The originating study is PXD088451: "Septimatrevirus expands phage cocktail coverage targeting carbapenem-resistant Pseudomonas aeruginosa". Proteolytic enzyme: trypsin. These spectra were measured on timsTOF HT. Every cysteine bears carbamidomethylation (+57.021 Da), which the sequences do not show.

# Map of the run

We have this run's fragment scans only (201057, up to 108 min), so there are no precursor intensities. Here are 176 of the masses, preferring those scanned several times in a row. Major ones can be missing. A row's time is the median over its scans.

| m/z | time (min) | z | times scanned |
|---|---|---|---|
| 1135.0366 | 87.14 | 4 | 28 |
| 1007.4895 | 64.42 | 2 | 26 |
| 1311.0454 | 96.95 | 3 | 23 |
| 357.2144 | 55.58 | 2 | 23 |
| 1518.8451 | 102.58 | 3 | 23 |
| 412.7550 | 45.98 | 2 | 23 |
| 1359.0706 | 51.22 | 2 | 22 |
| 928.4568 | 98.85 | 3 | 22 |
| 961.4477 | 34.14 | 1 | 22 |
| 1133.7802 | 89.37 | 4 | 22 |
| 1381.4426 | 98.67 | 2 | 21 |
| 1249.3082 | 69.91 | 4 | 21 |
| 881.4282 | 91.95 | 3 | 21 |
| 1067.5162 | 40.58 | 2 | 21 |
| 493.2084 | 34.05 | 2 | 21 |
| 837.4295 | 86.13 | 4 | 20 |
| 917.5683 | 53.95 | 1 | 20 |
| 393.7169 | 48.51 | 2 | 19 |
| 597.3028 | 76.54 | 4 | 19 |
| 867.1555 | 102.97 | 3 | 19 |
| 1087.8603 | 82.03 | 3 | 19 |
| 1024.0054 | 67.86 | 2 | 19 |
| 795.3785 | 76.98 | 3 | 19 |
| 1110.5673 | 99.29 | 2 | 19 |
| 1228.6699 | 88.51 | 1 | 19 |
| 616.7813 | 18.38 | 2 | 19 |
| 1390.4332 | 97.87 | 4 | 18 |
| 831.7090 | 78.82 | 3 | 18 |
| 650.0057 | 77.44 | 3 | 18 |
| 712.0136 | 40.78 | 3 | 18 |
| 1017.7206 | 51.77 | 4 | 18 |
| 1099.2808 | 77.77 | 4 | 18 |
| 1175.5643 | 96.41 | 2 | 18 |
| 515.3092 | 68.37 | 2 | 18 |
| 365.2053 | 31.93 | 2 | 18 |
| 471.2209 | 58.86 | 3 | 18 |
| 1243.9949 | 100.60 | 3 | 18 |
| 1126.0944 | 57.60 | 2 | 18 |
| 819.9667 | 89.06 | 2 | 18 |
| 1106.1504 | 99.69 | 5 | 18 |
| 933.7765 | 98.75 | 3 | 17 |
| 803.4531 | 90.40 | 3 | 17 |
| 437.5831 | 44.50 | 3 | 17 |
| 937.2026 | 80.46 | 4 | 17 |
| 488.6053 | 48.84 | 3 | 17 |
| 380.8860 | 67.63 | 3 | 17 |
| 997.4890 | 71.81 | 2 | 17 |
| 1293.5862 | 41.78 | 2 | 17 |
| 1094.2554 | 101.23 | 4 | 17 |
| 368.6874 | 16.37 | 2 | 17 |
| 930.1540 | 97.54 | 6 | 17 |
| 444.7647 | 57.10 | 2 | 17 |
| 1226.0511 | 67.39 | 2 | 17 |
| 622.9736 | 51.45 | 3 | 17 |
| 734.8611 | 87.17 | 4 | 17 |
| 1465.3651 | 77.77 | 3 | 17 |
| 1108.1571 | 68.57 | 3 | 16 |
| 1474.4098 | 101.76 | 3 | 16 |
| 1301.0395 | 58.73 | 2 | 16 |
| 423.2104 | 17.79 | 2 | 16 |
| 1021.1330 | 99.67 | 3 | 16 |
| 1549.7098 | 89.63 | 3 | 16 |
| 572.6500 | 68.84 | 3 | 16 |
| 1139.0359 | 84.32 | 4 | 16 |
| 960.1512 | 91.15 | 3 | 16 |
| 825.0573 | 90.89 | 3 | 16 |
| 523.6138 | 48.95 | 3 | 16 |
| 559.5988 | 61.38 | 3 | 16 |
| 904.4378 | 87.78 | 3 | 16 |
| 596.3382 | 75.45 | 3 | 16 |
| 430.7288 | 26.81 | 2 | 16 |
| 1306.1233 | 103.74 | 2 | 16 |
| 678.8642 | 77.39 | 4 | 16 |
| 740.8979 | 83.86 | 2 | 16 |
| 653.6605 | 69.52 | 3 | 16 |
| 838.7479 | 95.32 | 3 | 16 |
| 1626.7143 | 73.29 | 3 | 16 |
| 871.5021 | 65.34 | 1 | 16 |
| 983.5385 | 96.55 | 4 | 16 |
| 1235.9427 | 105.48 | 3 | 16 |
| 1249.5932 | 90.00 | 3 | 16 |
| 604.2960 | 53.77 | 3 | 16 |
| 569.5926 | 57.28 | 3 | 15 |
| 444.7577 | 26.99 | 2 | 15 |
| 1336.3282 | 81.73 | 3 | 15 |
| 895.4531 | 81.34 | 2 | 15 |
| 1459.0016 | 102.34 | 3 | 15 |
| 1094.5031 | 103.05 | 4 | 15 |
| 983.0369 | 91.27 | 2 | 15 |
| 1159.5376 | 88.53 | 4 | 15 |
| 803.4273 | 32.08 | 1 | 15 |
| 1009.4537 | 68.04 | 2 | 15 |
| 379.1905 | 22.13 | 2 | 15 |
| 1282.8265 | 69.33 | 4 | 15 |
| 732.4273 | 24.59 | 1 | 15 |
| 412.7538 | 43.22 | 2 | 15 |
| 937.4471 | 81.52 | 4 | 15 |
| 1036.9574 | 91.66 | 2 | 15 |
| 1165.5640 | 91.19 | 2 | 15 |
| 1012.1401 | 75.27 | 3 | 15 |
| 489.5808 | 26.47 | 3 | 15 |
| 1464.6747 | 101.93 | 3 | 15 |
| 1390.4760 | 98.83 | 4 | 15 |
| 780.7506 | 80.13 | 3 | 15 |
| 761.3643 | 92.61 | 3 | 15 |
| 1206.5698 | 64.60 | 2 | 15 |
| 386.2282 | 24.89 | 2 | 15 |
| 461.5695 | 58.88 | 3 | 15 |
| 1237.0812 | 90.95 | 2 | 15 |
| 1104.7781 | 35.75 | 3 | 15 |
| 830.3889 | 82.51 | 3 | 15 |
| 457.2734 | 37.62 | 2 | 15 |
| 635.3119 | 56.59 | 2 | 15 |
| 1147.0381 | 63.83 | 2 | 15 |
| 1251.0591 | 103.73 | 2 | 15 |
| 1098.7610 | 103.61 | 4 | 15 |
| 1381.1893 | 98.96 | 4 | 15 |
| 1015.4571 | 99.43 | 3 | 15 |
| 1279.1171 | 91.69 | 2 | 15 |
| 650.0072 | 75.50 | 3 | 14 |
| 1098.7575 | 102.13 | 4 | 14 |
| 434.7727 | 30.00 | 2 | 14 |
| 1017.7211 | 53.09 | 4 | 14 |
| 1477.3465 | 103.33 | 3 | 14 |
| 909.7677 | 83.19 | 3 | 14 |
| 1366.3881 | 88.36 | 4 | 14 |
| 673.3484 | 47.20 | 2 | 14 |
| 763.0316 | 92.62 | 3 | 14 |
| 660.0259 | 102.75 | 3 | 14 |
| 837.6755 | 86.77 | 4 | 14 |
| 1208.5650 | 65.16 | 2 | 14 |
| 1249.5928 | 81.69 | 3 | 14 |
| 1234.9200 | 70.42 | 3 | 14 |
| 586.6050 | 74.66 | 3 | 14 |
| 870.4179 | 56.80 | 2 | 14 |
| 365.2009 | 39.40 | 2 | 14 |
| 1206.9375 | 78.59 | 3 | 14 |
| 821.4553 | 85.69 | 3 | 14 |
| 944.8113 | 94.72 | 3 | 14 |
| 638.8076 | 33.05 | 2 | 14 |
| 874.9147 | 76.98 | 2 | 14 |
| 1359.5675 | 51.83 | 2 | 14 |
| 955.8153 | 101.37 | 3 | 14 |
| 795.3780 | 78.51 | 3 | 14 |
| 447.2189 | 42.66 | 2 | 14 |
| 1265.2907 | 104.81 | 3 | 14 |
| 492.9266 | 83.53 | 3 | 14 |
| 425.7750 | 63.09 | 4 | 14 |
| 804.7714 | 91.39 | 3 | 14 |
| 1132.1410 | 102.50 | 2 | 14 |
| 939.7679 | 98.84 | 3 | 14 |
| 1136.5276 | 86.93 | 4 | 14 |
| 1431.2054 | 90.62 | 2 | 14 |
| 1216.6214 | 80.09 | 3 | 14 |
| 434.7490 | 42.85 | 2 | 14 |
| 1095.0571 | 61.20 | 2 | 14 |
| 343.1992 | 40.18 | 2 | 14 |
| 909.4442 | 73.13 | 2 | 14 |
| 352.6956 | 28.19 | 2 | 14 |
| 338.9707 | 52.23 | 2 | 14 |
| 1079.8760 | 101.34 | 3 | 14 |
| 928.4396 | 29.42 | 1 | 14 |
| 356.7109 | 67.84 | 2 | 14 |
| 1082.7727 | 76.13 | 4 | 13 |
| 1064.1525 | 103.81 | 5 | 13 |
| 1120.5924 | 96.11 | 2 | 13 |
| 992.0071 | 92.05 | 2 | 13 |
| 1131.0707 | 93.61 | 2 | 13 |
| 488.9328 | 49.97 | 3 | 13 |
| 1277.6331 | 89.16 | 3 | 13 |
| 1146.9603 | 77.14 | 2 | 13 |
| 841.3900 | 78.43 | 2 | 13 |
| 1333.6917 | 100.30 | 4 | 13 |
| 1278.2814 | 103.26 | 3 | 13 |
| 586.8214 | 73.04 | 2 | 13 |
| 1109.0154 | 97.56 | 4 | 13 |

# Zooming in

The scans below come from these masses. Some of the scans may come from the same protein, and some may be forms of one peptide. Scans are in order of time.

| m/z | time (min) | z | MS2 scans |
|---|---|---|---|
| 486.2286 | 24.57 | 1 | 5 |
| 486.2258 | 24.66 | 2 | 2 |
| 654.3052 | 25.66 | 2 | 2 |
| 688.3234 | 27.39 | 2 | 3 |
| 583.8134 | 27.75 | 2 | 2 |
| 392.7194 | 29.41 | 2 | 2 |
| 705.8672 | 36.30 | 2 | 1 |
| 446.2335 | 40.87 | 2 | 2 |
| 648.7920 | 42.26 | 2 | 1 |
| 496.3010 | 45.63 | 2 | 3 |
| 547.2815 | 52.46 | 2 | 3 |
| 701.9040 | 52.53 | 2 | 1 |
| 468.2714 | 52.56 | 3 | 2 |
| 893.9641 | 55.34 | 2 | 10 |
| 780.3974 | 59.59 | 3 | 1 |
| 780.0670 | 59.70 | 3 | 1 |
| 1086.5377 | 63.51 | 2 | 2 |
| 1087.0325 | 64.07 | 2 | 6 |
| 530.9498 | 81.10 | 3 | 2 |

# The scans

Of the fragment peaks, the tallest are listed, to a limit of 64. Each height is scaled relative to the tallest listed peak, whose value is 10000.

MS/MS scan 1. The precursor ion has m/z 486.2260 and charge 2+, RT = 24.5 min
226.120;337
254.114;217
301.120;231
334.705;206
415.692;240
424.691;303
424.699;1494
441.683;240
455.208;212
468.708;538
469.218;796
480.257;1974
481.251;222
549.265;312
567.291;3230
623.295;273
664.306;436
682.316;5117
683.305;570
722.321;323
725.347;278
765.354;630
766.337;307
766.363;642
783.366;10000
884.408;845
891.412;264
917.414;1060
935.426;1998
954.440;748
Candidate peptides: {"STTDSGTFR": "99%"}
Matched peaks:
  480.257 y4
  567.291 y5 +S
  682.316 y6 +D
  783.366 y7 +T
  884.408 y8 +T
  664.306 y6-H2O
  765.354 y7-H2O
  766.337 y7-NH3

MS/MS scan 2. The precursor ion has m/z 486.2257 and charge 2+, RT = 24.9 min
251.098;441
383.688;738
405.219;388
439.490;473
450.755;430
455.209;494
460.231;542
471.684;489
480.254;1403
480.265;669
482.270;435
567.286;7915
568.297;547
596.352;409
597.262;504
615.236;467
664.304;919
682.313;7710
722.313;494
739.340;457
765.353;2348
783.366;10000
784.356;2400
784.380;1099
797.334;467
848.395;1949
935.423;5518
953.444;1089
The same precursor as scan 1 and at about the same time. The peaks in common include that scan's y4, y5, y6 and y7.
Candidate peptides: {"STTDSGTFR": "99%"}
Matched peaks:
  480.254 y4
  567.286 y5 +S
  682.313 y6 +D
  783.366 y7 +T
  797.334 b8
  405.219 y3-H2O
  664.304 y6-H2O
  765.353 y7-H2O

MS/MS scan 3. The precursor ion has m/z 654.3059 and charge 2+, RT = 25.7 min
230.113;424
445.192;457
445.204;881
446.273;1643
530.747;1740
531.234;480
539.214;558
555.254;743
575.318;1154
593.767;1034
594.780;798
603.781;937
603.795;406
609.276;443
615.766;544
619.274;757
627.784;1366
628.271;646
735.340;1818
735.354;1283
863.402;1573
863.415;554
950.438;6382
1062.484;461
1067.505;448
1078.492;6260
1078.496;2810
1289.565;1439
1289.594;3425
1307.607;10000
Candidate peptides: {"TQQSQCESLAR": "99%"}
Matched peaks:
  446.273 y4
  575.318 y5 +E
  735.340 y6 +C
  863.402 y7 +Q
  950.438 y8 +S
  1078.496 y9 +Q
  603.781 y10(2+) +Q
  230.113 b2 +TQ
  445.204 b4 +QS
  530.747 y9-H2O(2+)
  531.234 y9-NH3(2+)
  594.780 y10-H2O(2+)
  555.254 b5-H2O
  1307.607 precursor

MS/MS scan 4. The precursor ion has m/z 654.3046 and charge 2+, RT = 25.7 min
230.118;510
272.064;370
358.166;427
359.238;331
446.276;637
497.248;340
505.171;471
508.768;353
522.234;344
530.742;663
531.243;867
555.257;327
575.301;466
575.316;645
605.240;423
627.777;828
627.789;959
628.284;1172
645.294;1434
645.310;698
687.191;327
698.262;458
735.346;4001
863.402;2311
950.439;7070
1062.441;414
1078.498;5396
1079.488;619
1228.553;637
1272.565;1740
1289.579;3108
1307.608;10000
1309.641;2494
The same precursor as scan 3 and at about the same time. Shared peaks include that scan's y4, y5, y6, y7, y8 and y9.
Candidate peptides: {"TQQSQCESLAR": "99%"}
Matched peaks:
  359.238 y3 +LAR
  446.276 y4 +S
  575.316 y5 +E
  735.346 y6 +C
  863.402 y7 +Q
  950.439 y8 +S
  1078.498 y9 +Q
  358.166 b3 +TQQ
  1062.441 b9
  530.742 y9-H2O(2+)
  531.243 y9-NH3(2+)
  555.257 b5-H2O
  645.294 precursor-H2O(2+)
  1307.608 precursor
  505.171 int(SQCE)

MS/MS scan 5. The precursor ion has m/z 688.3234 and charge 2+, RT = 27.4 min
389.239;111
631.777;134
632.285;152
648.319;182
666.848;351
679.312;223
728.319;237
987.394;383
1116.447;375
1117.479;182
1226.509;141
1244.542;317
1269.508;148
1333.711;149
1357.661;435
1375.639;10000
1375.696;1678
Candidate peptides: {"TRPEEDSGDEKL": "90%"}
Matched peaks:
  389.239 y3 +EKL
  648.319 y6 +SGD
  728.319 b6
  987.394 b9 +SGD
  1116.447 b10 +E
  1244.542 b11 +K
  1226.509 b11-H2O
  679.312 precursor-H2O(2+)
  1375.639 precursor

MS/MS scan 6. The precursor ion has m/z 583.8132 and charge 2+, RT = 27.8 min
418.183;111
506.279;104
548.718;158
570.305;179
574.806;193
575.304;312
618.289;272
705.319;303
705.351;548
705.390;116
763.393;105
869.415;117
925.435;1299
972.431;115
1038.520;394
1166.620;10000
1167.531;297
Candidate peptides: {"KLGYAETGTAR": "90%"}
Matched peaks:
  705.351 y7
  925.435 y9 +GY
  1038.520 y10 +L
  763.393 b7
  574.806 precursor-H2O(2+)
  575.304 precursor-NH3(2+)
  1166.620 precursor

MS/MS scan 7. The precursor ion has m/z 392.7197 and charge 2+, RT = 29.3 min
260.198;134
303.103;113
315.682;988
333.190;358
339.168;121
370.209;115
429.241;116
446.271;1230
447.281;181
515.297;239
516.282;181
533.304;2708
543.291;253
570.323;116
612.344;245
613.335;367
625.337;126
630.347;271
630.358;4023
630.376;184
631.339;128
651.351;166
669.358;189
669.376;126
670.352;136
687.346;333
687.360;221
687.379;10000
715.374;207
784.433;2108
Candidate peptides: {"PGPSLGTR": "99%"}
Matched peaks:
  333.190 y3 +GTR
  446.271 y4 +L
  533.304 y5 +S
  630.358 y6 +P
  315.682 y6(2+)
  687.379 y7 +G
  339.168 b4
  429.241 y4-NH3
  515.297 y5-H2O
  516.282 y5-NH3
  612.344 y6-H2O
  613.335 y6-NH3
  669.376 y7-H2O
  670.352 y7-NH3
  784.433 precursor

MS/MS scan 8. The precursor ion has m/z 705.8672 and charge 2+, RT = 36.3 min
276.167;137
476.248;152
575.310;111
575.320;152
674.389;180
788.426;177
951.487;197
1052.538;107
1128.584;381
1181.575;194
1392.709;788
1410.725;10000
Candidate peptides: {"KTETYNVVAETR": "90%"}
Matched peaks:
  276.167 y2 +TR
  476.248 y4 +AE
  575.310 y5 +V
  674.389 y6 +V
  788.426 y7 +N
  951.487 y8 +Y
  1052.538 y9 +T
  1181.575 y10 +E
  1410.725 precursor

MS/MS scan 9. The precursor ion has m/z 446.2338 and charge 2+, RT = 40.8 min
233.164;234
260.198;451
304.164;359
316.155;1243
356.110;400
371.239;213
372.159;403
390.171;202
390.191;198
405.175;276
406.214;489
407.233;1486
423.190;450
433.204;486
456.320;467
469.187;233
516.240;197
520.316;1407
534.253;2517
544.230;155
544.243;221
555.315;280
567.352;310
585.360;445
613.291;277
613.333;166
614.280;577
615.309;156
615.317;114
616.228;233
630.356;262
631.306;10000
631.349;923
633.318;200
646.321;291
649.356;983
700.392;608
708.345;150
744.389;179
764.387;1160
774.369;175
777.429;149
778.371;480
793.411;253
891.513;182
Candidate peptides: {"LFPTEER": "99%"}
Matched peaks:
  304.164 y2 +ER
  433.204 y3 +E
  534.253 y4 +T
  631.306 y5 +P
  316.155 y5(2+)
  778.371 y6 +F
  516.240 y4-H2O
  613.291 y5-H2O
  614.280 y5-NH3
  233.164 a2

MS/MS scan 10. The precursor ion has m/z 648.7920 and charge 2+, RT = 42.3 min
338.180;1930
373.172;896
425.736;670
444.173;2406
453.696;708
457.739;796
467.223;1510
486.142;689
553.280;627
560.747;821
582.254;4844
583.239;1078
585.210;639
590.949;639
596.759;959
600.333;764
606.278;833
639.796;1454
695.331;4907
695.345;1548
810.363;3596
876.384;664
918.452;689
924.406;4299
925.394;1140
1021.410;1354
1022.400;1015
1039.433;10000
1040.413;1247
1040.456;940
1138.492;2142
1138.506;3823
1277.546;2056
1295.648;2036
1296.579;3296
Candidate peptides: {"SAVDNDIDEYR": "99%"}
Matched peaks:
  338.180 y2 +YR
  467.223 y3 +E
  582.254 y4 +D
  695.331 y5 +I
  810.363 y6 +D
  924.406 y7 +N
  1039.433 y8 +D
  1138.506 y9 +V
  373.172 b4
  453.696 y7-H2O(2+)
  1021.410 y8-H2O
  1022.400 y8-NH3
  560.747 y9-H2O(2+)
  596.759 y10-NH3(2+)
  585.210 b6-NH3
  1296.579 precursor
  444.173 int(VDND)

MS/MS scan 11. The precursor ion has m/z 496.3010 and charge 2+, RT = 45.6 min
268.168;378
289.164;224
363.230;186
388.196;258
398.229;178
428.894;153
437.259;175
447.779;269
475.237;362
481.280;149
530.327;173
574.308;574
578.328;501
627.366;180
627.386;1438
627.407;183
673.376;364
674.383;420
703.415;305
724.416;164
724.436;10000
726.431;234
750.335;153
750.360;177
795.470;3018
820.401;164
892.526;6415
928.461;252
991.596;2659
Candidate peptides: {"VPAPPQLAAK": "99%"}
Matched peaks:
  530.327 y5
  627.386 y6 +P
  724.436 y7 +P
  795.470 y8 +A
  892.526 y9 +P
  268.168 b3 +VPA
  703.415 b7
  991.596 precursor
  481.280 int(PQLAA)
  578.328 int(PPQLAA)

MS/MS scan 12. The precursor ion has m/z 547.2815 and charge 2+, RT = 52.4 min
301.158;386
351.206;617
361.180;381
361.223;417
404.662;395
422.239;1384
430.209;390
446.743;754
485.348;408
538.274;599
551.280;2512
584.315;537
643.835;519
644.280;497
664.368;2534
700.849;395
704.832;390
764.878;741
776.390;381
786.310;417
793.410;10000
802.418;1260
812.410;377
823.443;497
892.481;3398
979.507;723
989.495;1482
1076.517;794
Candidate peptides: {"NSVEIEAFGK": "99%"}
Matched peaks:
  351.206 y3 +FGK
  422.239 y4 +A
  551.280 y5 +E
  664.368 y6 +I
  793.410 y7 +E
  892.481 y8 +V
  446.743 y8(2+)
  979.507 y9 +S
  776.390 y7-NH3
  538.274 precursor-H2O(2+)

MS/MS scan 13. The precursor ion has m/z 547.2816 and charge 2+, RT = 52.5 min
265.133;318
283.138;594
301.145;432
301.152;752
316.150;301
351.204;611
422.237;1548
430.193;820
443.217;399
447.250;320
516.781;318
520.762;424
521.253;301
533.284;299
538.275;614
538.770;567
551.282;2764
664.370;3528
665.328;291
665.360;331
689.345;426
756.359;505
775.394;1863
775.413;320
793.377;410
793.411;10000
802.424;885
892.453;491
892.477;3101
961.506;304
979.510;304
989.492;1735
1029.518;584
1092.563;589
Same precursor as scan 12 and at about the same time. Shared peaks include scan 12's y3, y4, y5, y6, y7, y8 and y9.
Candidate peptides: {"NSVEIEAFGK": "99%"}
Matched peaks:
  351.204 y3 +FGK
  422.237 y4 +A
  551.282 y5 +E
  664.370 y6 +I
  793.411 y7 +E
  892.477 y8 +V
  979.510 y9 +S
  301.152 b3 +NSV
  430.193 b4 +E
  775.394 y7-H2O
  961.506 y9-H2O
  283.138 b3-H2O
  538.275 precursor-H2O(2+)
  538.770 precursor-NH3(2+)
  316.150 int(SVE)
  443.217 int(EIEA)

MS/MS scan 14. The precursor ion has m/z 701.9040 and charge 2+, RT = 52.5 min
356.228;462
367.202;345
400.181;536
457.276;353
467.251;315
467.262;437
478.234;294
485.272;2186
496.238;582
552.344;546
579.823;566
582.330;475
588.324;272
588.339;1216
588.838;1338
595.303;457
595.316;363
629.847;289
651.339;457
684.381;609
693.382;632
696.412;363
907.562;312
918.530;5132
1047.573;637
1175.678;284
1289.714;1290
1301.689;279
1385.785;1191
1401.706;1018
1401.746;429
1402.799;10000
Candidate peptides: {"LNKEPLLVEYGK": "99%"}
Matched peaks:
  367.202 y3 +YGK
  496.238 y4 +E
  595.303 y5 +V
  918.530 y8 +PLL
  1047.573 y9 +E
  1175.678 y10 +K
  588.339 y10(2+)
  1289.714 y11 +N
  356.228 b3 +LNK
  485.272 b4 +E
  582.330 b5 +P
  907.562 b8 +LLV
  478.234 y4-H2O
  579.823 y10-NH3(2+)
  467.262 b4-H2O
  457.276 a4
  693.382 precursor-NH3(2+)
  1402.799 precursor
  588.838 y10(2+) iso1

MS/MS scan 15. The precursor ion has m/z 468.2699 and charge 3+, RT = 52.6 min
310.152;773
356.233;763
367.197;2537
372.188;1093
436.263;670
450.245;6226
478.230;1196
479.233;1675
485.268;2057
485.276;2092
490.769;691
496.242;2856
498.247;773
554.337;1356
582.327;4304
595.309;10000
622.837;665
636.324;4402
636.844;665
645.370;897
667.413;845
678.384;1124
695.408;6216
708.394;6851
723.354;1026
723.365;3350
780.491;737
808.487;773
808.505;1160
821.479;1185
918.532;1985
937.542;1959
Same neutral mass as scan 14, in a different charge state and at about the same time. Recurring here: that scan's b3, b4, b5, y3, y4, y5 and y8.
Candidate peptides: {"LNKEPLLVEYGK": "99%"}
Matched peaks:
  367.197 y3 +YGK
  496.242 y4 +E
  595.309 y5 +V
  708.394 y6 +L
  821.479 y7 +L
  918.532 y8 +P
  645.370 y11(2+) +NKE
  356.233 b3 +LNK
  485.268 b4 +E
  582.327 b5 +P
  695.408 b6 +L
  808.487 b7 +L
  478.230 y4-H2O
  636.844 y11-NH3(2+)
  678.384 b6-NH3
  667.413 a6
  372.188 int(NKE)

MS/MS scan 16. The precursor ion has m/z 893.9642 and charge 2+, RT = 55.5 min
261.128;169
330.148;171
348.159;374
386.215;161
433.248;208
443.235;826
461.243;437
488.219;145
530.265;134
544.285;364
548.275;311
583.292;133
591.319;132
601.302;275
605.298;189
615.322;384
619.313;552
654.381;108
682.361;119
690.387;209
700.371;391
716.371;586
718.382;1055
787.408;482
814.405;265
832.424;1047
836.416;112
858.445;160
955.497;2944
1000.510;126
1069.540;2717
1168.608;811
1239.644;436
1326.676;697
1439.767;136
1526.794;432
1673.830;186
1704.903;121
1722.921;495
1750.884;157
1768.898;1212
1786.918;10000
Candidate peptides: none found

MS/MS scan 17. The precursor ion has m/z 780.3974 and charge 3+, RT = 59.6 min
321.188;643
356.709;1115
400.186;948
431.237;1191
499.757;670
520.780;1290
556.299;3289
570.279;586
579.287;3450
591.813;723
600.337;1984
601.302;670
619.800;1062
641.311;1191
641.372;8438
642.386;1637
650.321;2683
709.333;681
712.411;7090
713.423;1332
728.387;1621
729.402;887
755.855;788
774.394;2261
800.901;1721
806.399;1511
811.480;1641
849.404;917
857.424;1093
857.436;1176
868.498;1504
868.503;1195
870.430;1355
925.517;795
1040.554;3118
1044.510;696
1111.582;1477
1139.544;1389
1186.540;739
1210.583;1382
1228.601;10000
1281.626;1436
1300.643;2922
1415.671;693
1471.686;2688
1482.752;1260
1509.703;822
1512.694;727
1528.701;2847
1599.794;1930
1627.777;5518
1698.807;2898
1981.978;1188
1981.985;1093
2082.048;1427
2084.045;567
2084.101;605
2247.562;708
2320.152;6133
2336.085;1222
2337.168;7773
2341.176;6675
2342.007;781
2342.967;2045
Candidate peptides: {"KQTELQEWNAAN[Deamidated]GGVAPLAANR": "99%"}
Matched peaks:
  431.237 y4
  641.372 y6 +PL
  321.188 y6(2+)
  712.411 y7 +A
  356.709 y7(2+)
  811.480 y8 +V
  868.498 y9 +G
  925.517 y10 +G
  1040.554 y11 +N[Deamidated]
  520.780 y11(2+)
  1111.582 y12 +A
  556.299 y12(2+)
  591.813 y13(2+) +A
  1482.752 y15 +WN
  806.399 y16(2+) +E
  870.430 y17(2+) +Q
  1981.978 y19 +EL
  600.337 b5
  728.387 b6 +Q
  857.436 b7 +E
  579.287 b9(2+) +WN
  1228.601 b10 +A
  650.321 b11(2+) +A
  1471.686 b13 +N[Deamidated]G
  1528.701 b14 +G
  1627.777 b15 +V
  1698.807 b16 +A
  1139.544 b9-H2O
  570.279 b9-H2O(2+)
  1210.583 b10-H2O
  1281.626 b11-H2O
  641.311 b11-H2O(2+)
  755.855 b14-H2O(2+)
  774.394 precursor-H2O(3+)

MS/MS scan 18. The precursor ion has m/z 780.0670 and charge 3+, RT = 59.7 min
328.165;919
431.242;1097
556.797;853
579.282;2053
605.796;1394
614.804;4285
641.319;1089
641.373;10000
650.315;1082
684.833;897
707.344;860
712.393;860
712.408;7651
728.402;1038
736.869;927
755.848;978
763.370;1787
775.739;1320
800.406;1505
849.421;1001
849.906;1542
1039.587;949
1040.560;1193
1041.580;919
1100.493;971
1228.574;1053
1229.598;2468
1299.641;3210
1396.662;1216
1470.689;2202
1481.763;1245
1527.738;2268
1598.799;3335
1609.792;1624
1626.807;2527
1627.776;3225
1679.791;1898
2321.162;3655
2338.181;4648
Against scan 17, the neutral mass is about 0.99 Da lighter. Shared peaks include scan 17's b6, b9(2+), b10, b11(2+), y4, y6 and y7. Shifted by that mass: that scan's b13 to 1470.689, b14 to 1527.738, b15 to 1626.807, y15 to 1481.763.
Candidate peptides: {"KQTELQEWNAANGGVAPLAANR": "99%"}
Matched peaks:
  431.242 y4
  641.373 y6 +PL
  712.408 y7 +A
  1481.763 y15
  728.402 b6
  579.282 b9(2+) +EWN
  1228.574 b10 +A
  614.804 b10(2+)
  1299.641 b11 +A
  650.315 b11(2+)
  707.344 b12(2+) +N
  1470.689 b13 +G
  1527.738 b14 +G
  1626.807 b15 +V
  849.421 b16(2+) +A
  605.796 b10-H2O(2+)
  641.319 b11-H2O(2+)
  1396.662 b12-NH3
  755.848 b14-NH3(2+)
  1609.792 b15-NH3
  1679.791 b16-H2O
  1598.799 a15
  328.165 int(NGGV)

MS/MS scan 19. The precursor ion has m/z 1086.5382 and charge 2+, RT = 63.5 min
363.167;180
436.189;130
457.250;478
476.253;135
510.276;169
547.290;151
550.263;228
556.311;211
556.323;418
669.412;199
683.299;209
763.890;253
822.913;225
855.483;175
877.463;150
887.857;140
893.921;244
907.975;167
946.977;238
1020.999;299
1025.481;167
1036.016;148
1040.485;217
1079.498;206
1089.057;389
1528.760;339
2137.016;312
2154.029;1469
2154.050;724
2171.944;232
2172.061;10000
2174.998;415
Candidate peptides: {"QYALADNNNGQQWIVGQPR": "90%"}
Matched peaks:
  457.250 y4
  556.323 y5 +V
  669.412 y6 +I
  855.483 y7 +W
  556.311 y9(2+) +QQ
  363.167 b3 +QYA
  476.253 b4 +L
  547.290 b5 +A
  2172.061 precursor

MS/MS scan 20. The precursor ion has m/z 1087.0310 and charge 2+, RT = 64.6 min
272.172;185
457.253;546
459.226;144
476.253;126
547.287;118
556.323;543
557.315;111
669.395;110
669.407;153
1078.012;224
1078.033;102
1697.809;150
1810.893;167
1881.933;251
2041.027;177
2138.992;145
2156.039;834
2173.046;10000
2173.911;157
Compared with scan 19, this peptide measures about 0.99 Da heavier. Shared peaks include that scan's b4, b5, y4, y5 and y6.
Candidate peptides: {"QYALADNNN[Deamidated]GQQWIVGQPR": "55%", "QYALADN[Deamidated]NNGQQWIVGQPR": "15%", "QYALADNN[Deamidated]NGQQWIVGQPR": "10%"}
Matched peaks (best match):
  272.172 y2 +PR
  457.253 y4 +GQ
  556.323 y5 +V
  669.407 y6 +I
  1697.809 y15
  1810.893 y16 +L
  1881.933 y17 +A
  476.253 b4
  547.287 b5 +A
  459.226 b4-NH3
  2173.046 precursor

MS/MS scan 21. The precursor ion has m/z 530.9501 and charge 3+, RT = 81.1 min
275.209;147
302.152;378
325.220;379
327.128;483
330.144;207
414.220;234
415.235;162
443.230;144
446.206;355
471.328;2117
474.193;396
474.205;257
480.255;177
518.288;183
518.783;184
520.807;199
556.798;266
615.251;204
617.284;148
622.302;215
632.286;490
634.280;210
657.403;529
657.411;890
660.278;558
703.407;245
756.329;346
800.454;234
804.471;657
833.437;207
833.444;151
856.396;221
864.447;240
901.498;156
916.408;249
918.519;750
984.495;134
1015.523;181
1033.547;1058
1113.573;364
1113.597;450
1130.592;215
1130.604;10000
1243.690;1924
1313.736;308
Candidate peptides: {"EFALPDNFWPVKK": "99%"}
Matched peaks:
  275.209 y2 +KK
  471.328 y4 +PV
  657.411 y5 +W
  804.471 y6 +F
  918.519 y7 +N
  1033.547 y8 +D
  1130.604 y9 +P
  1243.690 y10 +L
  415.235 y10(3+)
  901.498 y7-NH3
  1015.523 y8-H2O
  1113.573 y9-NH3
  556.798 y9-H2O(2+)
  330.144 b3-H2O
  443.230 b4-H2O
  916.408 b8-H2O
  327.128 int(PDN)
  660.278 int(PDNFW)

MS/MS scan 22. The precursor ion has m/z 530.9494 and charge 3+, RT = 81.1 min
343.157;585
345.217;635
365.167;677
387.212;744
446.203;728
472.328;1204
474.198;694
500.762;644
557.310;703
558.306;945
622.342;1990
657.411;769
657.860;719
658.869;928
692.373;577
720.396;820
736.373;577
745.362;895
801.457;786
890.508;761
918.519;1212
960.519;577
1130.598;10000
The same precursor as scan 21 and at about the same time. The peaks in common include scan 21's y5, y7 and y9.
Candidate peptides: {"EFALPDNFWPVKK": "90%"}
Matched peaks:
  657.411 y5
  918.519 y7 +NF
  1130.598 y9 +PD
  622.342 y10(2+) +L
  657.860 y11(2+) +A
  474.198 int(PDNF)

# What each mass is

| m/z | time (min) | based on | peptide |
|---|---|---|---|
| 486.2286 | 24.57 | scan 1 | STTDSGTFR |
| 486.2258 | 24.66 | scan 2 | STTDSGTFR |
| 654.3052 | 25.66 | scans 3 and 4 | TQQSQCESLAR |
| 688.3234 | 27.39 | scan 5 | TRPEEDSGDEKL |
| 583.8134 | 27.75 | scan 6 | KLGYAETGTAR |
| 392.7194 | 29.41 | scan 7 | PGPSLGTR |
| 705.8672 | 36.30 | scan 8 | KTETYNVVAETR |
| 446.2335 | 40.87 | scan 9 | LFPTEER |
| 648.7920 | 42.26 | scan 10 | SAVDNDIDEYR |
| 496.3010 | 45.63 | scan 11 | VPAPPQLAAK |
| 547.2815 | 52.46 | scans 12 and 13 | NSVEIEAFGK |
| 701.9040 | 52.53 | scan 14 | LNKEPLLVEYGK |
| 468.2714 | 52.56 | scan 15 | LNKEPLLVEYGK |
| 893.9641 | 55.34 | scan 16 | unknown |
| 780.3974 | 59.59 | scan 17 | KQTELQEWNAAN[Deamidated]GGVAPLAANR |
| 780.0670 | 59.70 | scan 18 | KQTELQEWNAANGGVAPLAANR |
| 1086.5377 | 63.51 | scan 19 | QYALADNNNGQQWIVGQPR |
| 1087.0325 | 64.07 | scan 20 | QYALADNNN[Deamidated]GQQWIVGQPR (uncertain) |
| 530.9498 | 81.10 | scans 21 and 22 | EFALPDNFWPVKK |